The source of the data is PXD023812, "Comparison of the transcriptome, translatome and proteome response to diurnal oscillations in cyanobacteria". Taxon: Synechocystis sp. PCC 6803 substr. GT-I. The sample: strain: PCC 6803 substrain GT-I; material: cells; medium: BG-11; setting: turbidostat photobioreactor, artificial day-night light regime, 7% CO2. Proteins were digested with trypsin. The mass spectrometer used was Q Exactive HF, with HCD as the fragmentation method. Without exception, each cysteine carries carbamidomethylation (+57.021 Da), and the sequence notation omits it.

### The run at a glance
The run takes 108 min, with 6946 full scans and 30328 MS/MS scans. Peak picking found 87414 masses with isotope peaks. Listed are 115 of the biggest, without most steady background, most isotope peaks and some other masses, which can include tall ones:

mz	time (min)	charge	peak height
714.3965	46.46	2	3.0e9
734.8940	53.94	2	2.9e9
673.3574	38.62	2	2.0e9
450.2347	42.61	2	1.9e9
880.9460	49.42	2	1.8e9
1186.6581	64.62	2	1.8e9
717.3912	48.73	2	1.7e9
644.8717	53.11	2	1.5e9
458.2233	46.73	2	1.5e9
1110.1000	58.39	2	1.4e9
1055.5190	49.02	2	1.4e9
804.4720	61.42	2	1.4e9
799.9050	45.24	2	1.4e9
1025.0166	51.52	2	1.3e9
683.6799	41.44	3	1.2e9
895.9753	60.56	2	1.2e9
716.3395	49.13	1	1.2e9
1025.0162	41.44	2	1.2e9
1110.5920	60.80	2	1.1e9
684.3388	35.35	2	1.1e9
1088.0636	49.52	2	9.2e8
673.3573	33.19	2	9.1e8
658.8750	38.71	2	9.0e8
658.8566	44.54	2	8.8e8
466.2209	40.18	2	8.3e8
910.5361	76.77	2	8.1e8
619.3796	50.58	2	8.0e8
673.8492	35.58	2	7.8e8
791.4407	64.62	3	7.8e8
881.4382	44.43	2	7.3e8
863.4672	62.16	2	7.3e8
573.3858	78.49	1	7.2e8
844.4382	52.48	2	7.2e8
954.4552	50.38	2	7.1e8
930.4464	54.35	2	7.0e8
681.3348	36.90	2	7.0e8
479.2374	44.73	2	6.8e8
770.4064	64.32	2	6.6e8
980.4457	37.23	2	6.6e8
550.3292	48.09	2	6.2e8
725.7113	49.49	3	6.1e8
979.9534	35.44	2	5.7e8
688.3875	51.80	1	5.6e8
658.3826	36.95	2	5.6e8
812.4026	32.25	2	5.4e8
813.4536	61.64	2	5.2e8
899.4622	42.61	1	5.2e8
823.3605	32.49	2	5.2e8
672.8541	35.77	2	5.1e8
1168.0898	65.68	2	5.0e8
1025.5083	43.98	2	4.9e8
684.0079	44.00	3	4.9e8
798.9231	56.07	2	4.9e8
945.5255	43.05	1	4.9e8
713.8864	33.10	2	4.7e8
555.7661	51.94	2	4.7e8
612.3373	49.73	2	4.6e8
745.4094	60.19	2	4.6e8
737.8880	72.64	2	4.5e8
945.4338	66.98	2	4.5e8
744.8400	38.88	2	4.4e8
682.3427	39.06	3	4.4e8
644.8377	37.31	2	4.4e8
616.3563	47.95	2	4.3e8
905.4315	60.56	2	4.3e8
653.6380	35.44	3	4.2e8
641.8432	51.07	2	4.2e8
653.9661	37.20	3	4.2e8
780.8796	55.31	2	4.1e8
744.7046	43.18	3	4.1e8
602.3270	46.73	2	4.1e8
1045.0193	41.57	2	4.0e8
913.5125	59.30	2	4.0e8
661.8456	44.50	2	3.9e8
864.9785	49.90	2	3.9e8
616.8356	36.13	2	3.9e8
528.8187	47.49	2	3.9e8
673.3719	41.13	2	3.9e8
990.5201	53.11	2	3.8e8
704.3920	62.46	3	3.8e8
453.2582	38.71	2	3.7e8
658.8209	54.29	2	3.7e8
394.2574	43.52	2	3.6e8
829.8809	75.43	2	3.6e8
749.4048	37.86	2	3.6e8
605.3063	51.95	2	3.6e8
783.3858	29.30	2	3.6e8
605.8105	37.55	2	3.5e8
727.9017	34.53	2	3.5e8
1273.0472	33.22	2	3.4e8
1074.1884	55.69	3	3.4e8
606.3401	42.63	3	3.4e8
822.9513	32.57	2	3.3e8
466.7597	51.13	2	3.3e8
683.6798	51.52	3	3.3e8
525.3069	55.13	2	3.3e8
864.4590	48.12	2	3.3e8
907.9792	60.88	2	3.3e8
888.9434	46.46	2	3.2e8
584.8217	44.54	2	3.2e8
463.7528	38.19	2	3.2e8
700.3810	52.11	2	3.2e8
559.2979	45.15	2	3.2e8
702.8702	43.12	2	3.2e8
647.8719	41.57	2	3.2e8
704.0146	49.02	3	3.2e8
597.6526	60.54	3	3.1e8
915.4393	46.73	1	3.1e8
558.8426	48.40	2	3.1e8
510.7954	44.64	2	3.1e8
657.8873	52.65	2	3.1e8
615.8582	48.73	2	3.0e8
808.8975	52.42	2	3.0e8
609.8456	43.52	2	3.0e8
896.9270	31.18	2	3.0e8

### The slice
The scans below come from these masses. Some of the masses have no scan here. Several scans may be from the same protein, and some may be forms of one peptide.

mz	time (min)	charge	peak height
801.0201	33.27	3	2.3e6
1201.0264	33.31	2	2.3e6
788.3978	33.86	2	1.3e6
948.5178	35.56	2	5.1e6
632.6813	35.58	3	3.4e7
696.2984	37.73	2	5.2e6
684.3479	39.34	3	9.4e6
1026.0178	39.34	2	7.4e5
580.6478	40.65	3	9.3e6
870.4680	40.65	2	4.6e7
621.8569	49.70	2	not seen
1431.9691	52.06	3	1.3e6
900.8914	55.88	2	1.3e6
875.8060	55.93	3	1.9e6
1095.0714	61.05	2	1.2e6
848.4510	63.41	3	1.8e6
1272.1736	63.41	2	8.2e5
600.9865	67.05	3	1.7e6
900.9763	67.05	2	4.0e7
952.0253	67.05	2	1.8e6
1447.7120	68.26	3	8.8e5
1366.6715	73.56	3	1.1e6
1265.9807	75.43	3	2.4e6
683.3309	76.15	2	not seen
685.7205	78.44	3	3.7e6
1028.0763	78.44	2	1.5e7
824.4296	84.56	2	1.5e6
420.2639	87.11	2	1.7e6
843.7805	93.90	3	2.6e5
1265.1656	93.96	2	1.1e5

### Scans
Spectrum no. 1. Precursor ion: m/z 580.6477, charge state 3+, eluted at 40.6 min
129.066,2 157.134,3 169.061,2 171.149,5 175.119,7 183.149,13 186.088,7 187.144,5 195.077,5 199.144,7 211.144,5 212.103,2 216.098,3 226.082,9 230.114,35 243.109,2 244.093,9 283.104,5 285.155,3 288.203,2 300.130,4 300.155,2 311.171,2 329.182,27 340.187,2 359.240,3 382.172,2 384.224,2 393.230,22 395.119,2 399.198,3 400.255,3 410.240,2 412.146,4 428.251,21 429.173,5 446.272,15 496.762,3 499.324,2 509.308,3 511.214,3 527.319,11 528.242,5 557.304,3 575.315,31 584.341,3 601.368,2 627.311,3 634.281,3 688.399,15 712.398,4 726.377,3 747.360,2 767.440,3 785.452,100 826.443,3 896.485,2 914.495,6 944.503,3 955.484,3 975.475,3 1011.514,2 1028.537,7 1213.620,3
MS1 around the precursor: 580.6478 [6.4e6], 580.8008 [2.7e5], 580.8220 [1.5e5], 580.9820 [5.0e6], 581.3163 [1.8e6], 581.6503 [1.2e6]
Assignment: TQVVVGQNEPIESALR
Match confidence: 99%
Lower-ranked matches: -
Annotation:
* 171.149 = internal VV-CO
* 175.119 = y1
* 183.149 = internal PI-CO
* 186.088 = internal GQ
* 199.144 = internal VV
* 211.144 = internal PI
* 212.103 = b2-H2O
* 216.098 = internal NE-CO
* 226.082 = internal NE-H2O
* 230.114 = b2
* 243.109 = internal QN
* 244.093 = internal NE
* 285.155 = internal VGQ
* 288.203 = y2
* 300.130 = internal GQN
* 311.171 = b3-H2O
* 329.182 = b3
* 340.187 = internal EPI
* 359.240 = y3
* 384.224 = y7-H2O^2+
* 393.230 = y7^2+
* 399.198 = internal VGQN
* 400.255 = a4
* 410.240 = b4-H2O
* 428.251 = b4
* 429.173 = internal GQNE
* 446.272 = y4
* 499.324 = a5
* 509.308 = b5-H2O
* 527.319 = b5
* 557.304 = y5-H2O
* 575.315 = y5
* 584.341 = b6
* 688.399 = y6
* 712.398 = b7
* 767.440 = y7-H2O
* 785.452 = y7
* 826.443 = b8
* 896.485 = y8-H2O
* 914.495 = y8
* 955.484 = b9
* 1011.514 = y9-NH3
* 1028.537 = y9
* 1213.620 = y11

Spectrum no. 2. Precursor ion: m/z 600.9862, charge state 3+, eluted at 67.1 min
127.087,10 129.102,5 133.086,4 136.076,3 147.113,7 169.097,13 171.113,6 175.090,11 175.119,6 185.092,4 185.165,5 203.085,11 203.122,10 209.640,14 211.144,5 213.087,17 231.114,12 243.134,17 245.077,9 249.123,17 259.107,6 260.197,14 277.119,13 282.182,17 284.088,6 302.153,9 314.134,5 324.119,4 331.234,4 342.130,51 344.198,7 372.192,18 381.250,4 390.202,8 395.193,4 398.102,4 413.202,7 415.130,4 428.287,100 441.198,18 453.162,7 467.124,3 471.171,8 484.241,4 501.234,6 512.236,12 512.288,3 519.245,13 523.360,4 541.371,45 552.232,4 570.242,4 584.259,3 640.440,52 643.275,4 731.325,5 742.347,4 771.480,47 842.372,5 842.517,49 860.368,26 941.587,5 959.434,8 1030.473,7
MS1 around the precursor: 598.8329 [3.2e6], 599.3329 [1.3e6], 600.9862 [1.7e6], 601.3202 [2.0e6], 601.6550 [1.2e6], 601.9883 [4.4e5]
Assignment: EFLEPDEVAMVLPALK
Match confidence: 99%
Lower-ranked matches: -
Annotation:
* 129.102 = y1-H2O
* 147.113 = y1
* 169.097 = internal PA
* 171.113 = internal VA
* 175.090 = internal AM-CO
* 185.092 = internal PD-CO
* 203.085 = internal AM
* 203.122 = internal MV-CO
* 211.144 = internal LP
* 213.087 = internal PD
* 231.114 = internal MV
* 243.134 = internal LE
* 245.077 = internal DE
* 249.123 = a2
* 259.107 = b2-H2O
* 260.197 = y2
* 277.119 = b2
* 282.182 = internal LPA
* 302.153 = internal VAM
* 324.119 = internal EPD-H2O
* 331.234 = y3
* 342.130 = internal EPD
* 344.198 = internal MVL
* 372.192 = b3-H2O
* 381.250 = internal VLPA
* 390.202 = b3
* 428.287 = y4
* 441.198 = internal PDEV
* 471.171 = internal EPDE
* 501.234 = b4-H2O
* 512.236 = internal PDEVA
* 519.245 = b4
* 541.371 = y5
* 640.440 = y6
* 643.275 = internal PDEVAM
* 731.325 = b6
* 771.480 = y7
* 842.517 = y8
* 860.368 = b7
* 941.587 = y9
* 959.434 = b8
* 1030.473 = b9

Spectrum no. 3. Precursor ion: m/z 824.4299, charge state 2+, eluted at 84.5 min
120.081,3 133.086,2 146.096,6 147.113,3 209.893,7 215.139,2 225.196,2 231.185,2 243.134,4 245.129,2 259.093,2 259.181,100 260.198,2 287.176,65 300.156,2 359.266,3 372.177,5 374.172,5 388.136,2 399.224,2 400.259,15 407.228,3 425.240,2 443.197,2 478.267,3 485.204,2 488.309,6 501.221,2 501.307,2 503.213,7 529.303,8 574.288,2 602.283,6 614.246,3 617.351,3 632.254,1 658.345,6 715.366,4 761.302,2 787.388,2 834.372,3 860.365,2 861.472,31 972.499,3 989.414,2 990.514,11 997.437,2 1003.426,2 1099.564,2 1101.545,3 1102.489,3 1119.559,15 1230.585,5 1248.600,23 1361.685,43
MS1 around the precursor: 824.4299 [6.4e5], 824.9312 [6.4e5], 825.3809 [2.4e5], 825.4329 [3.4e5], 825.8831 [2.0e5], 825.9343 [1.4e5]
Assignment: [+26.0157]-FLLEEEPFEEVLK
Match confidence: 85%
Lower-ranked matches: -
Annotation:
* 120.081 = F immonium
* 146.096 = a1
* 147.113 = y1
* 215.139 = internal LE-CO
* 243.134 = internal LE
* 245.129 = internal PF
* 259.093 = internal EE
* 259.181 = a2
* 260.198 = y2
* 287.176 = b2
* 359.266 = y3
* 372.177 = internal LEE
* 374.172 = internal EPF
* 388.136 = internal EEE
* 400.259 = b3
* 488.309 = y4
* 501.221 = internal LEEE
* 501.307 = a4
* 503.213 = internal EEPF
* 529.303 = b4
* 602.283 = internal PFEEV
* 617.351 = y5
* 658.345 = b5
* 715.366 = internal PFEEVL
* 787.388 = b6
* 861.472 = y7
* 972.499 = y8-H2O
* 990.514 = y8
* 1101.545 = y9-H2O
* 1119.559 = y9
* 1230.585 = y10-H2O
* 1248.600 = y10
* 1361.685 = y11

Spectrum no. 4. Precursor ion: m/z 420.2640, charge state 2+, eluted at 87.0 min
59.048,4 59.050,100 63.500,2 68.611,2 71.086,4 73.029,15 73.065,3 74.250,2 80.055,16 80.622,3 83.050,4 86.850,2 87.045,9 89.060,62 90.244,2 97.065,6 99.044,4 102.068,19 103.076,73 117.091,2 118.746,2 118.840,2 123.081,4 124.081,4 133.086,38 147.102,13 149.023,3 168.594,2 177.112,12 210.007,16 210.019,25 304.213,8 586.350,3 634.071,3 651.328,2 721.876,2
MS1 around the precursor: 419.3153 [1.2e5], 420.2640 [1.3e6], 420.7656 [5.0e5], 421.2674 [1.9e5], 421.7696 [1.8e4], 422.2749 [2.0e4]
Assignment: unassigned

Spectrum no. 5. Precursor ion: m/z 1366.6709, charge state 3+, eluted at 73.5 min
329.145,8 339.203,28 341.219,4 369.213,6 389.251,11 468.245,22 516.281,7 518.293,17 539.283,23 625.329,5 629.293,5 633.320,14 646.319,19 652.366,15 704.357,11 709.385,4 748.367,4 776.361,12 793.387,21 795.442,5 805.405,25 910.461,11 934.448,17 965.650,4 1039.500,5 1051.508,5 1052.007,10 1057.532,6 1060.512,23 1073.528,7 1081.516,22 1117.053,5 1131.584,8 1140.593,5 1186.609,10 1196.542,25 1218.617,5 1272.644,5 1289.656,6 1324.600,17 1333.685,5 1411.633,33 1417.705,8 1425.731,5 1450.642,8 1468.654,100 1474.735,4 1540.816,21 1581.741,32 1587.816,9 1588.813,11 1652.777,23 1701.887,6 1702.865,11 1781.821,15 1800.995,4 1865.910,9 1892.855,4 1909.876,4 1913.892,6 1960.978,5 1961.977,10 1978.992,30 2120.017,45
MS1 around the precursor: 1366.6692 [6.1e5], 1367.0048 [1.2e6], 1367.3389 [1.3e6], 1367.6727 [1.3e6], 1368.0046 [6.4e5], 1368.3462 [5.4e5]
Assignment: NYPTGIFPLQSAQGIDYLPLQEALGSQDFETADEITR
Match confidence: 99%
Lower-ranked matches: -
Annotation:
* 329.145 = internal QEA
* 339.203 = internal PLQ
* 369.213 = internal PTGI
* 389.251 = y3
* 468.245 = internal PLQE
* 516.281 = internal PTGIF
* 518.293 = y4
* 539.283 = internal PLQEA
* 625.329 = internal PLQSAQ
* 629.293 = b6-NH3
* 633.320 = y5
* 646.319 = b6
* 652.366 = internal PLQEAL
* 704.357 = y6
* 776.361 = b7-NH3
* 793.387 = b7
* 805.405 = y7
* 934.448 = y8
* 1051.508 = y19-H2O^2+
* 1052.007 = y19-NH3^2+
* 1060.512 = y19^2+
* 1081.516 = y9
* 1117.053 = y20^2+
* 1131.584 = b10
* 1196.542 = y10
* 1218.617 = b11
* 1289.656 = b12
* 1324.600 = y11
* 1411.633 = y12
* 1417.705 = b13
* 1450.642 = y13-H2O
* 1468.654 = y13
* 1474.735 = b14
* 1581.741 = y14
* 1587.816 = b15
* 1588.813 = b15 isotope
* 1652.777 = y15
* 1781.821 = y16
* 1865.910 = b17
* 1892.855 = y17-NH3
* 1909.876 = y17
* 1960.978 = b18-H2O
* 1961.977 = b18-NH3
* 1978.992 = b18
* 2120.017 = y19

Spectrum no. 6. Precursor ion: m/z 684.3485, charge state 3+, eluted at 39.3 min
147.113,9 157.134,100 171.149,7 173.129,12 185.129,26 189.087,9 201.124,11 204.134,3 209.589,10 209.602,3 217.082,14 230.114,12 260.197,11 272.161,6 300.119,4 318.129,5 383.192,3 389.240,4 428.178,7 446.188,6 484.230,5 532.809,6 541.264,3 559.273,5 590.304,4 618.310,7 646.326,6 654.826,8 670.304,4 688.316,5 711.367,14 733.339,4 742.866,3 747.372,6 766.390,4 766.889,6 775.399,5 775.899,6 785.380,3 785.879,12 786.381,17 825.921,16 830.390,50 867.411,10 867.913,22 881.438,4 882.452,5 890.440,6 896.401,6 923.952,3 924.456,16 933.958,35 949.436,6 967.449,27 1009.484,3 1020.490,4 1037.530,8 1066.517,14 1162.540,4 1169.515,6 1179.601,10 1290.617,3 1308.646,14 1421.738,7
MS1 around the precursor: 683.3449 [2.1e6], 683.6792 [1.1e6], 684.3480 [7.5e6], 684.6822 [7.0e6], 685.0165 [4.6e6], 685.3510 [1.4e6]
Assignment: AISETQIELVHPDNDELK
Match confidence: 99%
Lower-ranked matches: -
Annotation:
* 147.113 = y1
* 157.134 = a2
* 173.129 = internal IS-CO
* 185.129 = b2
* 189.087 = internal SE-CO
* 201.124 = internal IS
* 217.082 = internal SE
* 230.114 = internal TQ
* 260.197 = y2
* 272.161 = b3
* 300.119 = internal SET-H2O
* 318.129 = internal SET
* 383.192 = b4-H2O
* 389.240 = y3
* 446.188 = internal SETQ
* 484.230 = y8^2+
* 590.304 = y10^2+
* 618.310 = y5
* 654.826 = y11^2+
* 711.367 = y12^2+
* 733.339 = y6
* 766.390 = y13-H2O^2+
* 766.889 = y13-NH3^2+
* 775.399 = y13^2+
* 775.899 = y13^2+ isotope
* 825.921 = y14^2+
* 830.390 = y7
* 881.438 = y15-H2O^2+
* 890.440 = y15^2+
* 933.958 = y16^2+
* 949.436 = y8-H2O
* 967.449 = y8
* 1066.517 = y9
* 1179.601 = y10
* 1308.646 = y11
* 1421.738 = y12

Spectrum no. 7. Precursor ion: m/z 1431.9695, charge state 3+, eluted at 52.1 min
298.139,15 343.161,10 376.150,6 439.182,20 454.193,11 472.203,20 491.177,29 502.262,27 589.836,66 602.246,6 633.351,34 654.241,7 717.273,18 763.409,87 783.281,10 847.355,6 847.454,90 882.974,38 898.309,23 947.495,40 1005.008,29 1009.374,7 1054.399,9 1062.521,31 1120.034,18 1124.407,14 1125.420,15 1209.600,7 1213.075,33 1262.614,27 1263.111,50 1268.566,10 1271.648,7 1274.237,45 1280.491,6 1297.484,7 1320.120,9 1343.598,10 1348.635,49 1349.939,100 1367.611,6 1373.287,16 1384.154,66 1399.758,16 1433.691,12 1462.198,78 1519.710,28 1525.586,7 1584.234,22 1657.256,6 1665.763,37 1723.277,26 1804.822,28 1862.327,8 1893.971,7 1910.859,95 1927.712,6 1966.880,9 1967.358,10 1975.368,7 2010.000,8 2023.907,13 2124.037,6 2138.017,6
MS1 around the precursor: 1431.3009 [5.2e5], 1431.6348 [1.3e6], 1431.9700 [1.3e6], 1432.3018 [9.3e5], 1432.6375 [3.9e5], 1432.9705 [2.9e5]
Assignment: SSAPEPDYDYEDGVAGDVWDDDEAPAPYSPPRVNIPETR with an M+2 precursor
Match confidence: 99%
Lower-ranked matches: -
Annotation:
* 298.139 = internal APE
* 343.161 = b4
* 376.150 = internal PDY
* 439.182 = internal PEPD
* 454.193 = b5-H2O
* 472.203 = b5
* 491.177 = internal PDYD
* 502.262 = y4
* 589.836 = y10^2+
* 602.246 = internal PEPDY
* 633.351 = y11^2+
* 654.241 = internal PDYDY
* 717.273 = internal PEPDYD
* 763.409 = y13^2+
* 783.281 = internal PDYDYE
* 847.355 = b8
* 847.454 = y15^2+
* 882.974 = y16^2+
* 947.495 = y17^2+
* 1005.008 = y18^2+
* 1062.521 = y19^2+
* 1120.034 = y20^2+
* 1213.075 = y21^2+
* 1262.614 = y22^2+
* 1263.111 = y22^2+ isotope
* 1320.120 = y23^2+
* 1348.635 = y24^2+
* 1373.287 = y37^3+
* 1384.154 = y25^2+
* 1433.691 = y26^2+
* 1462.198 = y27^2+
* 1519.710 = y28^2+
* 1525.586 = b14
* 1584.234 = y29^2+
* 1657.256 = y30-NH3^2+
* 1665.763 = y30^2+
* 1723.277 = y31^2+
* 1804.822 = y32^2+
* 1862.327 = y33^2+
* 1893.971 = y17
* 1910.859 = y34^2+
* 1975.368 = y35^2+
* 2023.907 = y36^2+
* 2124.037 = y19

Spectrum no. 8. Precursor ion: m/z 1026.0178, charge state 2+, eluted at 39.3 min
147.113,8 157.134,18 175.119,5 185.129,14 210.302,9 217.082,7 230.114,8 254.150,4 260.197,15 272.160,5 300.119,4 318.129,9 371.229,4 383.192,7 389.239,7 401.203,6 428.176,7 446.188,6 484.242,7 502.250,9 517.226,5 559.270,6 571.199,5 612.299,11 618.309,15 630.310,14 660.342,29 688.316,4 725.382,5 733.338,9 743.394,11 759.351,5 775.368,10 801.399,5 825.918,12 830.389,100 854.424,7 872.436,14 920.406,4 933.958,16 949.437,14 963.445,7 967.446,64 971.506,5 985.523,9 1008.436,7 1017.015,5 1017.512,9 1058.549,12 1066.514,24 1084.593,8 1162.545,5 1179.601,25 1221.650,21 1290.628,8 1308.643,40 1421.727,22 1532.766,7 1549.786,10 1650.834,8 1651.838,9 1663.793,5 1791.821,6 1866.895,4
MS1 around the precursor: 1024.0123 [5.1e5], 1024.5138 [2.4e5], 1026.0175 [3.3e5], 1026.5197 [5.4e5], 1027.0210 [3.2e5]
Same neutral mass as scan 6, at another charge and at about the same time. The peaks in common include scan 6's y7, y8, y9, y10, y11, y12, y14^2+ and y16^2+.
Assignment: AISETQIELVHPDNDELK
Match confidence: 99%
Lower-ranked matches: -
Annotation:
* 147.113 = y1
* 157.134 = a2
* 185.129 = b2
* 217.082 = internal SE
* 230.114 = internal TQ
* 254.150 = b3-H2O
* 260.197 = y2
* 272.160 = b3
* 300.119 = internal SET-H2O
* 318.129 = internal SET
* 371.229 = y3-H2O
* 383.192 = b4-H2O
* 389.239 = y3
* 401.203 = b4
* 446.188 = internal SETQ
* 484.242 = b5-H2O
* 502.250 = b5
* 571.199 = internal PDNDE
* 612.299 = b6-H2O
* 618.309 = y5
* 630.310 = b6
* 725.382 = b7-H2O
* 733.338 = y6
* 743.394 = b7
* 825.918 = y14^2+
* 830.389 = y7
* 854.424 = b8-H2O
* 872.436 = b8
* 933.958 = y16^2+
* 949.437 = y8-H2O
* 967.446 = y8
* 985.523 = b9
* 1017.015 = parent-H2O^2+
* 1017.512 = parent-NH3^2+
* 1066.514 = y9
* 1084.593 = b10
* 1179.601 = y10
* 1221.650 = b11
* 1290.628 = y11-H2O
* 1308.643 = y11
* 1421.727 = y12
* 1532.766 = y13-NH3
* 1549.786 = y13
* 1650.834 = y14
* 1651.838 = y14 isotope
* 1866.895 = y16

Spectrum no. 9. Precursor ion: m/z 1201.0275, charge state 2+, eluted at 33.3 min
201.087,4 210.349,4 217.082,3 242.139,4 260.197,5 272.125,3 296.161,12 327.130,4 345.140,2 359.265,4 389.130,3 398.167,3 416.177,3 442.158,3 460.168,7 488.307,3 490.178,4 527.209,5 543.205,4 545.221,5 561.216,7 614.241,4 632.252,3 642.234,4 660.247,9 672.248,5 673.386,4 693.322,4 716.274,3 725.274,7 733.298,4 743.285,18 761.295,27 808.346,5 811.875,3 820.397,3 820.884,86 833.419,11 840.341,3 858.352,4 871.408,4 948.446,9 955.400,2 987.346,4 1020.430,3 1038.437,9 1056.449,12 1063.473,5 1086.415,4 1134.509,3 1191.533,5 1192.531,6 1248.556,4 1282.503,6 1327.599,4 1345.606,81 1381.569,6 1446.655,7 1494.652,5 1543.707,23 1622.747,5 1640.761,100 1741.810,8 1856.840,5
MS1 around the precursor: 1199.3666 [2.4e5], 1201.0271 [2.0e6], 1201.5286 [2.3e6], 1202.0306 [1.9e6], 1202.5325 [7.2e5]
Assignment: AEAGSEDTPPTPGGAN[+0.9840]DCGGAEVIK
Match confidence: 99%
Lower-ranked matches: -
Annotation:
* 201.087 = b2
* 217.082 = internal SE
* 260.197 = y2
* 272.125 = b3
* 296.161 = internal TPP
* 345.140 = internal EAGS
* 359.265 = y3
* 389.130 = internal GSED
* 398.167 = b5-H2O
* 416.177 = b5
* 488.307 = y4
* 527.209 = b6-H2O
* 545.221 = b6
* 632.252 = a7
* 642.234 = b7-H2O
* 660.247 = b7
* 673.386 = y7
* 733.298 = a8
* 743.285 = b8-H2O
* 761.295 = b8
* 811.875 = y17-H2O^2+
* 820.884 = y17^2+
* 833.419 = y8
* 840.341 = b9-H2O
* 858.352 = b9
* 871.408 = y18^2+
* 948.446 = y9
* 955.400 = b10
* 1038.437 = b11-H2O
* 1056.449 = b11
* 1063.473 = y10
* 1134.509 = y11
* 1191.533 = y12
* 1192.531 = y12 isotope
* 1248.556 = y13
* 1327.599 = y14-H2O
* 1345.606 = y14
* 1446.655 = y15
* 1543.707 = y16
* 1622.747 = y17-H2O
* 1640.761 = y17
* 1741.810 = y18
* 1856.840 = y19

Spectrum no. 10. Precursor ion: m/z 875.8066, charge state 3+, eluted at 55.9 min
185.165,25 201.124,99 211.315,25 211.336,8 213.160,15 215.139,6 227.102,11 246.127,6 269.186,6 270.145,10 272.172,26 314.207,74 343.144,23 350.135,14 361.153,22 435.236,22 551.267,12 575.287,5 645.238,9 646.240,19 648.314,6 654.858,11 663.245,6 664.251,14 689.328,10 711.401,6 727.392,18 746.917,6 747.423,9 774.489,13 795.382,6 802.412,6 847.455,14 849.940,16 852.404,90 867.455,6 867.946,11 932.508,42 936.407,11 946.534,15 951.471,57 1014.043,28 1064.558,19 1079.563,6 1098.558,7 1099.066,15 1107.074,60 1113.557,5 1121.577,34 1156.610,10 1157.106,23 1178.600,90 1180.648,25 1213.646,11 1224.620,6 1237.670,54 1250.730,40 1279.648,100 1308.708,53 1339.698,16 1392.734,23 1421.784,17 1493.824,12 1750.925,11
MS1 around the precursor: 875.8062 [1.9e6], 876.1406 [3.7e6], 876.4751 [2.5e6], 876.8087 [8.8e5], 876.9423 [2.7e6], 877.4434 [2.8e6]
Assignment: TVLVGEYLGNSAIAGPHGDLLLYPR
Match confidence: 99%
Lower-ranked matches: -
Annotation:
* 185.165 = internal VL-CO
* 201.124 = b2
* 213.160 = internal VL
* 272.172 = y2
* 314.207 = b3
* 350.135 = internal GEY
* 435.236 = y3
* 654.858 = y12^2+
* 711.401 = y13^2+
* 746.917 = y14^2+
* 747.423 = y14^2+ isotope
* 774.489 = y6
* 847.455 = y16^2+
* 867.455 = y17-NH3^2+
* 932.508 = b9
* 946.534 = y8
* 1014.043 = y19^2+
* 1098.558 = y21-NH3^2+
* 1099.066 = y21-NH3^2+ isotope
* 1107.074 = y21^2+
* 1156.610 = y22^2+
* 1157.106 = y22^2+ isotope
* 1180.648 = y10
* 1237.670 = y11
* 1308.708 = y12
* 1421.784 = y13
* 1750.925 = y17

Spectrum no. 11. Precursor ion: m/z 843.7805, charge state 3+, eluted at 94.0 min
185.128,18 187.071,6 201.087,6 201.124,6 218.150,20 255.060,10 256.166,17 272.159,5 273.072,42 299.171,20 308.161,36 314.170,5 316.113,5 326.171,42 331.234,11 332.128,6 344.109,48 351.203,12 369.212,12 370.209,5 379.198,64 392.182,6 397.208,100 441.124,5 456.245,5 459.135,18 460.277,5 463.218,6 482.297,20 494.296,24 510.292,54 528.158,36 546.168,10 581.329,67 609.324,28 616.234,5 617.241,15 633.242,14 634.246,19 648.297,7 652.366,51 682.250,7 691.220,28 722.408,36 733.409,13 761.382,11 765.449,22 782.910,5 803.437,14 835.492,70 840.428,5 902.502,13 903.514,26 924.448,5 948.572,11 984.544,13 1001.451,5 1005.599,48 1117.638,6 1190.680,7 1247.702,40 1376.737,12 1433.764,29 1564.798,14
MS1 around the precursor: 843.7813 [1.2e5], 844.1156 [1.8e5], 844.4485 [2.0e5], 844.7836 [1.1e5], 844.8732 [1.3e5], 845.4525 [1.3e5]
Assignment: [-17.0265]-QLTAIAALAEMGEGGQGILLDYLAK
Match confidence: 99%
Lower-ranked matches: -
Annotation:
* 185.128 = internal AI
* 187.071 = internal GE
* 201.087 = internal AE
* 201.124 = y2-NH3
* 218.150 = y2
* 256.166 = internal AIA
* 299.171 = internal QGI
* 308.161 = b3-H2O
* 314.170 = internal LAE
* 326.171 = b3
* 331.234 = y3
* 332.128 = internal AEM
* 369.212 = a4
* 379.198 = b4-H2O
* 392.182 = internal LDY
* 397.208 = b4
* 463.218 = internal DYLA
* 482.297 = a5
* 494.296 = y4
* 510.292 = b5
* 581.329 = b6
* 609.324 = y5
* 652.366 = b7
* 722.408 = y6
* 765.449 = b8
* 782.910 = y15^2+
* 835.492 = y7
* 948.572 = y8
* 1005.599 = y9
* 1190.680 = y11
* 1247.702 = y12
* 1376.737 = y13
* 1433.764 = y14
* 1564.798 = y15

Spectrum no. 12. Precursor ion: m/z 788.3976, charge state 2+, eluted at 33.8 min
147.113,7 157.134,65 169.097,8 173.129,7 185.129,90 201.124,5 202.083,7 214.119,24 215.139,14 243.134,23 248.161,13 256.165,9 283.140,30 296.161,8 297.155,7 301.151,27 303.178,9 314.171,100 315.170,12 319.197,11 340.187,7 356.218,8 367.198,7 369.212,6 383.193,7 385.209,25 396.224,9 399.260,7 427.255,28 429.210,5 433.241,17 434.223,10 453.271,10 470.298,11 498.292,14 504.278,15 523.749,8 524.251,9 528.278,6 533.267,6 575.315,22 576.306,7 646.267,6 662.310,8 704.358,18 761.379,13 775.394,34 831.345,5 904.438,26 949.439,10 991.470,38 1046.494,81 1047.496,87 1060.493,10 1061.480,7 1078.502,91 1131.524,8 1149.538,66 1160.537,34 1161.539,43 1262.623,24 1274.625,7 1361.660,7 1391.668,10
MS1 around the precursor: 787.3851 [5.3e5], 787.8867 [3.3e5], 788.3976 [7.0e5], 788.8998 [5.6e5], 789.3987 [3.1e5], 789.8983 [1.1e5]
Assignment: ALELASSEAEAANATK
Match confidence: 99%
Lower-ranked matches: -
Annotation:
* 147.113 = y1
* 157.134 = a2
* 185.129 = b2
* 215.139 = internal LE-CO
* 243.134 = internal LE
* 248.161 = y2
* 296.161 = b3-H2O
* 314.171 = b3
* 319.197 = y3
* 356.218 = internal LEL
* 399.260 = a4
* 427.255 = b4
* 433.241 = y4
* 470.298 = a5
* 498.292 = b5
* 504.278 = y5
* 575.315 = y6
* 704.358 = y7
* 775.394 = y8
* 904.438 = y9
* 991.470 = y10
* 1060.493 = y11-H2O
* 1061.480 = y11-NH3
* 1078.502 = y11
* 1131.524 = y12-H2O
* 1149.538 = y12
* 1262.623 = y13
* 1391.668 = y14

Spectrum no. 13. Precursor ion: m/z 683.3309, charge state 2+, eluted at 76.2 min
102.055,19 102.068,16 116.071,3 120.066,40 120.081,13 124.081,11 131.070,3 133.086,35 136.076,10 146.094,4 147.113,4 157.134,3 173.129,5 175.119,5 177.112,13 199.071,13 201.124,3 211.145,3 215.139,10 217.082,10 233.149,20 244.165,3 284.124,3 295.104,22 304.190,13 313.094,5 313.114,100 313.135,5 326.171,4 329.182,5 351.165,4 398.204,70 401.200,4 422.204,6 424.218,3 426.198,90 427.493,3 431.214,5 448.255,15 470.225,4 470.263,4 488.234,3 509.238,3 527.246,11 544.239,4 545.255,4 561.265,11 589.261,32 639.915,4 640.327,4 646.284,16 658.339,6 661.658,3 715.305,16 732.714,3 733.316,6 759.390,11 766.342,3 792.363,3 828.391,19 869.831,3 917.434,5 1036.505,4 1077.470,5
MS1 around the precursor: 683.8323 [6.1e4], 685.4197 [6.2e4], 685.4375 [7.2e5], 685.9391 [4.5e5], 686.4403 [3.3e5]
Assignment: [-17.0265]-QSNLYGSLASELT
Match confidence: 99%
Lower-ranked matches: -
Annotation:
* 102.055 = y1-H2O
* 120.066 = y1
* 136.076 = Y immonium
* 173.129 = internal SL-CO
* 199.071 = b2
* 201.124 = internal SL
* 215.139 = y2-H2O
* 217.082 = internal SE
* 233.149 = y2
* 295.104 = b3-H2O
* 313.114 = b3
* 329.182 = internal GSLA
* 398.204 = a4
* 401.200 = internal LASE
* 426.198 = b4
* 431.214 = y4-H2O
* 561.265 = a5
* 589.261 = b5
* 646.284 = b6
* 715.305 = b7-H2O
* 733.316 = b7
* 759.390 = y8-H2O
* 828.391 = b8-H2O
* 917.434 = b9

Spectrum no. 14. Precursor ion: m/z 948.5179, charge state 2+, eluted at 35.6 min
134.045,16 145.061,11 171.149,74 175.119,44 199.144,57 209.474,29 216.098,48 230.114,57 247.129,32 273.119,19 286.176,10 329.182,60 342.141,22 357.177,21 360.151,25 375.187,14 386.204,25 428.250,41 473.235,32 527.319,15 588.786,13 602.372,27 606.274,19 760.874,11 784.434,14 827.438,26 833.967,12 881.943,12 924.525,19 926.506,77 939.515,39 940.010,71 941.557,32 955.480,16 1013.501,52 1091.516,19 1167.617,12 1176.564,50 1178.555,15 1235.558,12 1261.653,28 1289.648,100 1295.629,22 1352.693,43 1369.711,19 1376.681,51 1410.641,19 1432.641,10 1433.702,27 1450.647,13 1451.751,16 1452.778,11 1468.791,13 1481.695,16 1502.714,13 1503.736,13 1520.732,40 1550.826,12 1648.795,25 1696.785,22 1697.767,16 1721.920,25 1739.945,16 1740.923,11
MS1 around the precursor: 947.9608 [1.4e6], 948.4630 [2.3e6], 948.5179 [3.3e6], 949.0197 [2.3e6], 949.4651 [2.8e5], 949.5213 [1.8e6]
Against scan 1, the neutral mass is about 156.10 Da heavier. The peaks in common include that scan's b2, b3, b4, b5, b9 and y1. Moved by the same mass: scan 1's y4 to 602.372 (y5 here), y7 to 941.557 (y8 here), y11 to 1369.711 (y12 here).
Assignment: TQVVVGQNEPIESALRR
Match confidence: 90%
Lower-ranked matches: -
Annotation:
* 175.119 = y1
* 230.114 = b2
* 329.182 = b3
* 428.250 = b4
* 527.319 = b5
* 602.372 = y5
* 784.434 = y14^2+
* 833.967 = y15^2+
* 924.525 = y8-NH3
* 939.515 = parent-H2O^2+
* 940.010 = parent-NH3^2+
* 941.557 = y8
* 955.480 = b9
* 1167.617 = y10-NH3
* 1352.693 = y12-NH3
* 1369.711 = y12
* 1451.751 = y13-NH3
* 1468.791 = y13
* 1550.826 = y14-NH3
* 1721.920 = b16

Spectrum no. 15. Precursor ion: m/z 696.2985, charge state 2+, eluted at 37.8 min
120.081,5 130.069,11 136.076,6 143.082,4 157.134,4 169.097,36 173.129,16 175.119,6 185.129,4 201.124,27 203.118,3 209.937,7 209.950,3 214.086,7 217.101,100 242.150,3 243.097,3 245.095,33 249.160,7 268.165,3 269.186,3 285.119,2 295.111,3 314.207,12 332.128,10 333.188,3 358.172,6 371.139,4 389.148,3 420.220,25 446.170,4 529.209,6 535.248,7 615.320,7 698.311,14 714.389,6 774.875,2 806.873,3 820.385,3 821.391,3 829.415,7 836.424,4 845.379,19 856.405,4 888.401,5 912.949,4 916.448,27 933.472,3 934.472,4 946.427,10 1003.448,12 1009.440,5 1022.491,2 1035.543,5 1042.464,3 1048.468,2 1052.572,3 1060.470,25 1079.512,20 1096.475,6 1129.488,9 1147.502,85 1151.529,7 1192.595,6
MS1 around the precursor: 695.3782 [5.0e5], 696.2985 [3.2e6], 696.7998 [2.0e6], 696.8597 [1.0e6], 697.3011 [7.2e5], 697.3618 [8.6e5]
Assignment: [+26.0157]-SMSGGTFYDSGTR
Match confidence: 65%
Lower-ranked matches: -
Annotation:
* 120.081 = F immonium
* 136.076 = Y immonium
* 175.119 = y1
* 217.101 = a2
* 245.095 = b2
* 332.128 = b3
* 333.188 = y3
* 371.139 = b4-H2O
* 389.148 = b4
* 420.220 = y4
* 446.170 = b5
* 529.209 = b6-H2O
* 535.248 = y5
* 698.311 = y6
* 845.379 = y7
* 946.427 = y8
* 1003.448 = y9
* 1042.464 = y10-H2O
* 1060.470 = y10
* 1129.488 = y11-H2O
* 1147.502 = y11

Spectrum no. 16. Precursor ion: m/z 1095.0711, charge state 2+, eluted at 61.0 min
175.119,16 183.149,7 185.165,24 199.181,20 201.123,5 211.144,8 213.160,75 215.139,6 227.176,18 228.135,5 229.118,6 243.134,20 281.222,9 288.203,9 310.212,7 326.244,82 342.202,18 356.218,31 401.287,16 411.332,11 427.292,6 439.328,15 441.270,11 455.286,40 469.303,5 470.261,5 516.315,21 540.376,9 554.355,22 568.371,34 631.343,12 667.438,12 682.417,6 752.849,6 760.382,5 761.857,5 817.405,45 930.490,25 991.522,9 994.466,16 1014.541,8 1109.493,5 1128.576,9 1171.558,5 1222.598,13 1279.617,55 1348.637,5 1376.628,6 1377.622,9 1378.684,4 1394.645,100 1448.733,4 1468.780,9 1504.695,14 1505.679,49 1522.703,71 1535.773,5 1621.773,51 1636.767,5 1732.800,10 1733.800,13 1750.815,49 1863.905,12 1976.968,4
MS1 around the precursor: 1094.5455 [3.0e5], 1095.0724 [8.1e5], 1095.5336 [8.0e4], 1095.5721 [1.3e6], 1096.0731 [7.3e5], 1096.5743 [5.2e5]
Assignment: LVLIEVQN[+0.9840]GEYLGEDDIIR
Match confidence: 99%
Lower-ranked matches: -
Annotation:
* 175.119 = y1
* 185.165 = a2
* 199.181 = internal LI-CO
* 201.123 = internal EV-CO
* 213.160 = b2
* 215.139 = internal IE-CO
* 227.176 = internal LI
* 228.135 = internal VQ
* 229.118 = internal EV
* 243.134 = internal IE
* 288.203 = y2
* 326.244 = b3
* 342.202 = internal IEV
* 356.218 = internal LIE
* 401.287 = y3
* 411.332 = a4
* 439.328 = b4
* 455.286 = internal VLIE
* 470.261 = internal IEVQ
* 516.315 = y4
* 540.376 = a5
* 568.371 = b5
* 631.343 = y5
* 667.438 = b6
* 752.849 = y13-H2O^2+
* 760.382 = y6
* 761.857 = y13^2+
* 817.405 = y7
* 930.490 = y8
* 1222.598 = y10
* 1279.617 = y11
* 1376.628 = y12-H2O
* 1377.622 = y12-NH3
* 1394.645 = y12
* 1504.695 = y13-H2O
* 1505.679 = y13-NH3
* 1522.703 = y13
* 1621.773 = y14
* 1732.800 = y15-H2O
* 1733.800 = y15-NH3
* 1750.815 = y15
* 1863.905 = y16
* 1976.968 = y17

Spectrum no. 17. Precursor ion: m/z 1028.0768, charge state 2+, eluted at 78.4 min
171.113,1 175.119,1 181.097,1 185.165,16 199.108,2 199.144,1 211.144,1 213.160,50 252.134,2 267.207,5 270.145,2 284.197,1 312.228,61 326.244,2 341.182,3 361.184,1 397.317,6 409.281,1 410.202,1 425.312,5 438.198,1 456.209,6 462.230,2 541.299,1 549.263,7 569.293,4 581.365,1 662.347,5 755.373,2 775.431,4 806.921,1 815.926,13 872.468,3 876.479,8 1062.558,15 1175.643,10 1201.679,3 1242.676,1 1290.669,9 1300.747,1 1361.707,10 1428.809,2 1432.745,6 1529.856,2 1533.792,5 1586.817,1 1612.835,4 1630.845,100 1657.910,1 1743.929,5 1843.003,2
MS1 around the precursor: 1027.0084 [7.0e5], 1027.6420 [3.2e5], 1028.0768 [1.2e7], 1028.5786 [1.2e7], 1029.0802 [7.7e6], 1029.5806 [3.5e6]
Assignment: LVVIPTAADIWTLLSTGER
Match confidence: 99%
Lower-ranked matches: -
Annotation:
* 171.113 = internal PT-CO
* 175.119 = y1
* 181.097 = internal PT-H2O
* 185.165 = a2
* 199.108 = internal PT
* 199.144 = internal VV
* 211.144 = internal IP
* 213.160 = b2
* 252.134 = internal PTA-H2O
* 270.145 = internal PTA
* 312.228 = b3
* 341.182 = internal PTAA
* 361.184 = y3
* 397.317 = a4
* 409.281 = internal VVIP
* 425.312 = b4
* 456.209 = internal PTAAD
* 462.230 = y4
* 549.263 = y5
* 569.293 = internal PTAADI
* 662.347 = y6
* 775.431 = y7
* 806.921 = y15-H2O^2+
* 815.926 = y15^2+
* 872.468 = y16^2+
* 876.479 = y8
* 1062.558 = y9
* 1175.643 = y10
* 1290.669 = y11
* 1361.707 = y12
* 1432.745 = y13
* 1533.792 = y14
* 1612.835 = y15-H2O
* 1630.845 = y15
* 1743.929 = y16
* 1843.003 = y17

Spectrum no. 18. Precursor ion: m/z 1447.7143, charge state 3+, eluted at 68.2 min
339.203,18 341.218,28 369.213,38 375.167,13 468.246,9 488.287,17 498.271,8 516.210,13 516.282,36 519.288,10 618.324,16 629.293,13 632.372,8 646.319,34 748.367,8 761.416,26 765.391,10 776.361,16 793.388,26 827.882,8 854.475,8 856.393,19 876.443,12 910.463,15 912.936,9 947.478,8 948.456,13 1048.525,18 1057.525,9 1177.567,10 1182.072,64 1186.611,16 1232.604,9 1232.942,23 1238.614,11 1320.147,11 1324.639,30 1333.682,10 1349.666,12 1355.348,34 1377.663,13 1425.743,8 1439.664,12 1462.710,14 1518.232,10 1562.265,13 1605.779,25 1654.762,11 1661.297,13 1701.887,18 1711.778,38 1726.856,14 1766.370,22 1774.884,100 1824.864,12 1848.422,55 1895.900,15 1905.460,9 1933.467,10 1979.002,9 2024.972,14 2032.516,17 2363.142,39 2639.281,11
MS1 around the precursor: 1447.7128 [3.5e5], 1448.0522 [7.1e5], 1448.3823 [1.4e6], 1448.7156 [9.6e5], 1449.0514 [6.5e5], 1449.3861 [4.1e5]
Relative to scan 5, the neutral mass is about 243.13 Da heavier. The peaks in common include that scan's b6, b7 and b18. Shifted by that mass: that scan's y3 to 632.372 (y5 here), y4 to 761.416 (y6 here), y5 to 876.443 (y7 here), y6 to 947.478 (y8 here), y7 to 1048.525 (y9 here).
Assignment: NYPTGIFPLQSAQGIDYLPLQEALGSQDFETADEITRDK
Match confidence: 99%
Lower-ranked matches: -
Annotation:
* 339.203 = internal PLQ
* 369.213 = internal PTGI
* 375.167 = b3
* 468.246 = internal PLQE
* 516.210 = b5-NH3
* 516.282 = internal PTGIF
* 519.288 = y4
* 618.324 = a6
* 629.293 = b6-NH3
* 632.372 = y5
* 646.319 = b6
* 761.416 = y6
* 765.391 = a7
* 776.361 = b7-NH3
* 793.388 = b7
* 827.882 = y14^2+
* 856.393 = y15^2+
* 876.443 = y7
* 912.936 = y16^2+
* 947.478 = y8
* 948.456 = y17^2+
* 1048.525 = y9
* 1177.567 = y10
* 1182.072 = y21^2+
* 1238.614 = y22^2+
* 1320.147 = y23^2+
* 1324.639 = y11
* 1355.348 = y37^3+
* 1377.663 = y24^2+
* 1439.664 = y12
* 1462.710 = y26^2+
* 1518.232 = y27-NH3^2+
* 1562.265 = y28^2+
* 1605.779 = y29^2+
* 1654.762 = y14
* 1661.297 = y30-NH3^2+
* 1711.778 = y15
* 1766.370 = y32-NH3^2+
* 1774.884 = y32^2+
* 1824.864 = y16
* 1848.422 = y33^2+
* 1895.900 = y17
* 1933.467 = y35^2+
* 1979.002 = b18
* 2032.516 = y37^2+
* 2363.142 = y21
* 2639.281 = y23

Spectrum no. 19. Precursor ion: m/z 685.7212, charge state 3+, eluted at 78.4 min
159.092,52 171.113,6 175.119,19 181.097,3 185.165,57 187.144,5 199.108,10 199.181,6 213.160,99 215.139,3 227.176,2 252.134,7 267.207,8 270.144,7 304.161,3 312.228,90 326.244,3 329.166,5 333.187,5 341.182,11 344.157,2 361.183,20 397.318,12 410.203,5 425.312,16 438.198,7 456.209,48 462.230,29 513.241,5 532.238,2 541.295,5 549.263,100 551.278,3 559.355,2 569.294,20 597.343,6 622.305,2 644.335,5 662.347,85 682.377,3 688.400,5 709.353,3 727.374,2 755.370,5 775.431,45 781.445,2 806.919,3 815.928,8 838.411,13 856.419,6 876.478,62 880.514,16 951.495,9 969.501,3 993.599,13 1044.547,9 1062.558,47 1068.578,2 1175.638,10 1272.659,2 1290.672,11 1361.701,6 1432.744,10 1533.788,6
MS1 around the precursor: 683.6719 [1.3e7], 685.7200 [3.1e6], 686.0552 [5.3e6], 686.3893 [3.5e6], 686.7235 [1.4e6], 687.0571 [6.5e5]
The same neutral mass as scan 17, at another charge and at about the same time. Recurring here: that scan's y8, y9, y10, y11, y12, y13, y14 and y15^2+.
Assignment: LVVIPTAADIWTLLSTGER
Match confidence: 99%
Lower-ranked matches: -
Annotation:
* 159.092 = W immonium
* 171.113 = internal PT-CO
* 175.119 = y1
* 181.097 = y3^2+
* 185.165 = a2
* 187.144 = internal TL-CO
* 199.108 = internal PT
* 199.181 = internal LL-CO
* 213.160 = b2
* 215.139 = internal TL
* 227.176 = internal LL
* 252.134 = internal PTA-H2O
* 270.144 = internal PTA
* 304.161 = y2
* 312.228 = b3
* 341.182 = internal PTAA
* 344.157 = y3-NH3
* 361.183 = y3
* 397.318 = a4
* 425.312 = b4
* 456.209 = internal PTAAD
* 462.230 = y4
* 532.238 = y5-NH3
* 549.263 = y5
* 569.294 = internal PTAADI
* 644.335 = y6-H2O
* 662.347 = y6
* 775.431 = y7
* 806.919 = y15-H2O^2+
* 815.928 = y15^2+
* 876.478 = y8
* 880.514 = b9
* 993.599 = b10
* 1044.547 = y9-H2O
* 1062.558 = y9
* 1175.638 = y10
* 1272.659 = y11-H2O
* 1290.672 = y11
* 1361.701 = y12
* 1432.744 = y13
* 1533.788 = y14

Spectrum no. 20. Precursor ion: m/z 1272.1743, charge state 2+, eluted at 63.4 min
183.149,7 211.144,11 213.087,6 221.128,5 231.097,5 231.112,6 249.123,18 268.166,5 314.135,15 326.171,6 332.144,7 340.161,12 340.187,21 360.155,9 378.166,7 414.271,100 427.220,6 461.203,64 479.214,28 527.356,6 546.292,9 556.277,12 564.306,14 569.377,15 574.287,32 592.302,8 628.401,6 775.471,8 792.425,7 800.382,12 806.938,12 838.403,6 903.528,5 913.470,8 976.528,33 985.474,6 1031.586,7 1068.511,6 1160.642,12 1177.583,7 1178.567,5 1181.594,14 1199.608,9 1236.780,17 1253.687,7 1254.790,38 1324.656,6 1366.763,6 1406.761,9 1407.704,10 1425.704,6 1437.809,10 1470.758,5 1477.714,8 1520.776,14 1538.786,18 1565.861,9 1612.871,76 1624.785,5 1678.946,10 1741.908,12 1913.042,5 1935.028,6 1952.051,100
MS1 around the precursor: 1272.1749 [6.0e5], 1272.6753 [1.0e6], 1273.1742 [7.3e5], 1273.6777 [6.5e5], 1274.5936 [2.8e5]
Assignment: FTETIPLEPNQIEQQFTIPGIK
Match confidence: 99%
Lower-ranked matches: -
Annotation:
* 183.149 = internal IP-CO
* 211.144 = internal IP
* 213.087 = internal TE-H2O
* 221.128 = a2
* 231.097 = internal TE
* 231.112 = b2-H2O
* 249.123 = b2
* 268.166 = internal IPG
* 314.135 = internal TET-H2O
* 332.144 = internal TET
* 340.161 = internal PNQ
* 340.187 = internal PLE
* 360.155 = b3-H2O
* 378.166 = b3
* 414.271 = y4
* 461.203 = b4-H2O
* 479.214 = b4
* 527.356 = y5
* 564.306 = a5
* 574.287 = b5-H2O
* 592.302 = b5
* 628.401 = y6
* 775.471 = y7
* 806.938 = y14^2+
* 903.528 = y8
* 913.470 = b8-H2O
* 976.528 = y17^2+
* 1031.586 = y9
* 1160.642 = y10
* 1612.871 = y14
* 1741.908 = y15
* 1935.028 = y17-NH3
* 1952.051 = y17

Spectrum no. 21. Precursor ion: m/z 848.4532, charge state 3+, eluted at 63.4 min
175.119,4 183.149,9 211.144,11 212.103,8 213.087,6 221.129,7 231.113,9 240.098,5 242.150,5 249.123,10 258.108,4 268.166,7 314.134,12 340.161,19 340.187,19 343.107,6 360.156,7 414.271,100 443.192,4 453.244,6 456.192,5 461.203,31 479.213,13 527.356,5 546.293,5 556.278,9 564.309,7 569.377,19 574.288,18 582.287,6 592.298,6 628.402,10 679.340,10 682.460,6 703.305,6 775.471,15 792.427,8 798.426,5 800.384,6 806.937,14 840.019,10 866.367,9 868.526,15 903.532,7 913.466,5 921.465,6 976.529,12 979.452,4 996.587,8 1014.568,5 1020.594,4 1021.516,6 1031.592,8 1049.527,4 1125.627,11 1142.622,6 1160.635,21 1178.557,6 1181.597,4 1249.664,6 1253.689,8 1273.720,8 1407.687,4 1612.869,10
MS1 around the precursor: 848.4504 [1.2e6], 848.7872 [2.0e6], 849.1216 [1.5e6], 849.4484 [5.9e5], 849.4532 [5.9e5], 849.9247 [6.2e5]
The same neutral mass as scan 20, in a different charge state and at about the same time. The peaks in common include scan 20's y6, y7, y8, y9, y10, y14, y14^2+ and y17^2+.
Assignment: FTETIPLEPNQIEQQFTIPGIK
Match confidence: 99%
Lower-ranked matches: -
Annotation:
* 183.149 = internal IP-CO
* 211.144 = internal IP
* 212.103 = internal PN
* 221.129 = a2
* 231.113 = b2-H2O
* 240.098 = internal EQ-H2O
* 242.150 = internal QI
* 249.123 = b2
* 258.108 = internal EQ
* 268.166 = internal IPG
* 340.161 = internal PNQ
* 340.187 = internal PLE
* 360.156 = b3-H2O
* 414.271 = y4
* 453.244 = internal PNQI
* 461.203 = b4-H2O
* 479.213 = b4
* 527.356 = y5
* 574.288 = b5-H2O
* 582.287 = internal PNQIE
* 592.298 = b5
* 628.402 = y6
* 679.340 = internal PLEPNQ
* 775.471 = y7
* 798.426 = y14-NH3^2+
* 806.937 = y14^2+
* 903.532 = y8
* 913.466 = b8-H2O
* 976.529 = y17^2+
* 1014.568 = y9-NH3
* 1031.592 = y9
* 1142.622 = y10-H2O
* 1160.635 = y10
* 1273.720 = y11
* 1612.869 = y14

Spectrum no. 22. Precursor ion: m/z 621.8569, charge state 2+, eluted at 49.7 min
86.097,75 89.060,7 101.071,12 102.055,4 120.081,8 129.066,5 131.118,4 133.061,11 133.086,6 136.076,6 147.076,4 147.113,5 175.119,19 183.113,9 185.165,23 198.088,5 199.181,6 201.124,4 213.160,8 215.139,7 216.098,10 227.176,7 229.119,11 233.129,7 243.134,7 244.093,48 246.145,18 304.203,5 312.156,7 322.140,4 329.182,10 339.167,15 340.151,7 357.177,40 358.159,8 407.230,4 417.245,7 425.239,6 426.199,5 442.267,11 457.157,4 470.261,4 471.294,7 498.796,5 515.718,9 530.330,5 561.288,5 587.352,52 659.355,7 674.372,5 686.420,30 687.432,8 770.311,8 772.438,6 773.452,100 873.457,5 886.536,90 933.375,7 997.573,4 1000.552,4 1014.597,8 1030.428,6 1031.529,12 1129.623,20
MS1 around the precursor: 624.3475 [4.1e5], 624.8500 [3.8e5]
Assignment: LN[+0.9840]QLSVGLLER
Match confidence: 99%
Lower-ranked matches: -
Annotation:
* 86.097 = L/I immonium
* 101.071 = Q immonium
* 102.055 = E immonium
* 175.119 = y1
* 199.181 = internal LL-CO
* 201.124 = a2
* 215.139 = internal LE-CO
* 216.098 = internal N[+0.9840]Q-CO
* 227.176 = internal LL
* 229.119 = b2
* 243.134 = internal LE
* 244.093 = internal N[+0.9840]Q
* 329.182 = a3
* 339.167 = b3-H2O
* 340.151 = b3-NH3
* 357.177 = b3
* 417.245 = y3
* 442.267 = a4
* 470.261 = b4
* 498.796 = y9-H2O^2+
* 530.330 = y4
* 587.352 = y5
* 686.420 = y6
* 773.452 = y7
* 886.536 = y8
* 997.573 = y9-NH3
* 1014.597 = y9
* 1129.623 = y10

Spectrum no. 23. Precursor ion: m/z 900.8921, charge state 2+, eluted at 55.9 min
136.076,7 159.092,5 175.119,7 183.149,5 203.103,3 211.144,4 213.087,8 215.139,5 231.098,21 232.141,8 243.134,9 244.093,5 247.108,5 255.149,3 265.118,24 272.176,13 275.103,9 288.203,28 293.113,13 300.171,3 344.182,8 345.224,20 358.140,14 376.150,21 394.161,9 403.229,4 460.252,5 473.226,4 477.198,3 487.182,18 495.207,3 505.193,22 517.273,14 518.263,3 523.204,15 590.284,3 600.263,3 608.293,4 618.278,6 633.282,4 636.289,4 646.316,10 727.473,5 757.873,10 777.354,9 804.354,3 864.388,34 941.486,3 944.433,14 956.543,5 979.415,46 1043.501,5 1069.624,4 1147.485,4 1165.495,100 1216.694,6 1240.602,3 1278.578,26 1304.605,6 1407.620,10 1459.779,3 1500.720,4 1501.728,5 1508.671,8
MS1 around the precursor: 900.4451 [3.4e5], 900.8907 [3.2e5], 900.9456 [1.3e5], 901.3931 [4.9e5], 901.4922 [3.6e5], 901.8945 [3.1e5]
Assignment: EYTEIWDSMEGDLGR
Match confidence: 99%
Lower-ranked matches: -
Annotation:
* 136.076 = Y immonium
* 159.092 = W immonium
* 175.119 = y1
* 203.103 = internal TE-CO
* 213.087 = internal TE-H2O
* 215.139 = internal EI-CO
* 231.098 = internal TE
* 232.141 = y2
* 243.134 = internal EI
* 265.118 = a2
* 272.176 = internal IW-CO
* 275.103 = b2-H2O
* 293.113 = b2
* 300.171 = internal IW
* 344.182 = internal TEI
* 345.224 = y3
* 376.150 = b3-H2O
* 394.161 = b3
* 460.252 = y4
* 495.207 = a4
* 505.193 = b4-H2O
* 517.273 = y5
* 523.204 = b4
* 608.293 = a5
* 618.278 = b5-H2O
* 636.289 = b5
* 646.316 = y6
* 777.354 = y7
* 804.354 = b6-H2O
* 864.388 = y8
* 979.415 = y9
* 1147.485 = y10-H2O
* 1165.495 = y10
* 1278.578 = y11
* 1407.620 = y12
* 1508.671 = y13

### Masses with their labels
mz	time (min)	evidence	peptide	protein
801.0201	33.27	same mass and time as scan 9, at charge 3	AEAGSEDTPPTPGGAN[+0.9840]DCGGAEVIK	hofG
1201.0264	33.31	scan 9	AEAGSEDTPPTPGGAN[+0.9840]DCGGAEVIK	hofG
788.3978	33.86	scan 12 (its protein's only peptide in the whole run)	ALELASSEAEAANATK	Circadian input-output histidine kinase CikA (P74137) (rests on one peptide)
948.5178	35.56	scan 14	TQVVVGQNEPIESALRR	rpsU
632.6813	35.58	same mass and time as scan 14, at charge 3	TQVVVGQNEPIESALRR	rpsU
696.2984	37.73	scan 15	[+26.0157]-SMSGGTFYDSGTR (uncertain)	hofG, if the peptide is right
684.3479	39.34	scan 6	AISETQIELVHPDNDELK	Sll1109 protein (P74708)
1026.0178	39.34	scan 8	AISETQIELVHPDNDELK	Sll1109 protein (P74708)
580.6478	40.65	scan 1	TQVVVGQNEPIESALR	rpsU
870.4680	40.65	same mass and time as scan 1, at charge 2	TQVVVGQNEPIESALR	rpsU
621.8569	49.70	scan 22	LN[+0.9840]QLSVGLLER	Slr1220 protein (P73463)
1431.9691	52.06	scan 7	SSAPEPDYDYEDGVAGDVWDDDEAPAPYSPPRVNIPETR with an M+2 precursor	Slr1220 protein (P73463)
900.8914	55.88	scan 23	EYTEIWDSMEGDLGR	Slr7024 protein (Q6ZEH4)
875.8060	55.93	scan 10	TVLVGEYLGNSAIAGPHGDLLLYPR	Sll1640 protein (P73046)
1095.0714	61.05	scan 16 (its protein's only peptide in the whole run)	LVLIEVQN[+0.9840]GEYLGEDDIIR	rfbM (rests on one peptide)
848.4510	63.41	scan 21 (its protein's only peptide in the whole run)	FTETIPLEPNQIEQQFTIPGIK	Sll0691 protein (Q55188) (rests on one peptide)
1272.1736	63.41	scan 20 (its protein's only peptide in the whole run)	FTETIPLEPNQIEQQFTIPGIK	Sll0691 protein (Q55188) (rests on one peptide)
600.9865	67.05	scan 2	EFLEPDEVAMVLPALK	Slr0149 protein (P74448)
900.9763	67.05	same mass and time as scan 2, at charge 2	EFLEPDEVAMVLPALK	Slr0149 protein (P74448)
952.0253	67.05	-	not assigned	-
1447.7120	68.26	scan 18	NYPTGIFPLQSAQGIDYLPLQEALGSQDFETADEITRDK	sll0558
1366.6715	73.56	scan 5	NYPTGIFPLQSAQGIDYLPLQEALGSQDFETADEITR	sll0558
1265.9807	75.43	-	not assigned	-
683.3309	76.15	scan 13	[-17.0265]-QSNLYGSLASELT	Sll1640 protein (P73046)
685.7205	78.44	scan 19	LVVIPTAADIWTLLSTGER	Sll1640 protein (P73046)
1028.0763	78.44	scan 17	LVVIPTAADIWTLLSTGER	Sll1640 protein (P73046)
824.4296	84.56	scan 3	[+26.0157]-FLLEEEPFEEVLK	slr1780
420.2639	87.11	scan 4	not assigned	-
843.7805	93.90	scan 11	[-17.0265]-QLTAIAALAEMGEGGQGILLDYLAK	sll0558
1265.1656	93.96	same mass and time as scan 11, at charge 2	[-17.0265]-QLTAIAALAEMGEGGQGILLDYLAK	sll0558

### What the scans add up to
- Scans 1 and 14: 2 peptides of Small ribosomal subunit protein bS21 (rpsU, P48949). These scans cover residues 2-18 of its 60 residues.
- Scans 5, 11 and 18: 3 peptides of Ycf53-like protein (sll0558, P72583). These scans cover residues 20-44 and 77-115 of its 233 residues.
- Scans 7 and 22: 2 peptides of Slr1220 protein (slr1220, P73463). These scans cover residues 165-175 and 269-307 of its 317 residues.
- Scans 10, 13, 17 and 19: 3 peptides of Sll1640 protein (sll1640, P73046). These scans cover residues 195-213, 255-279 and 309-321 of its 321 residues.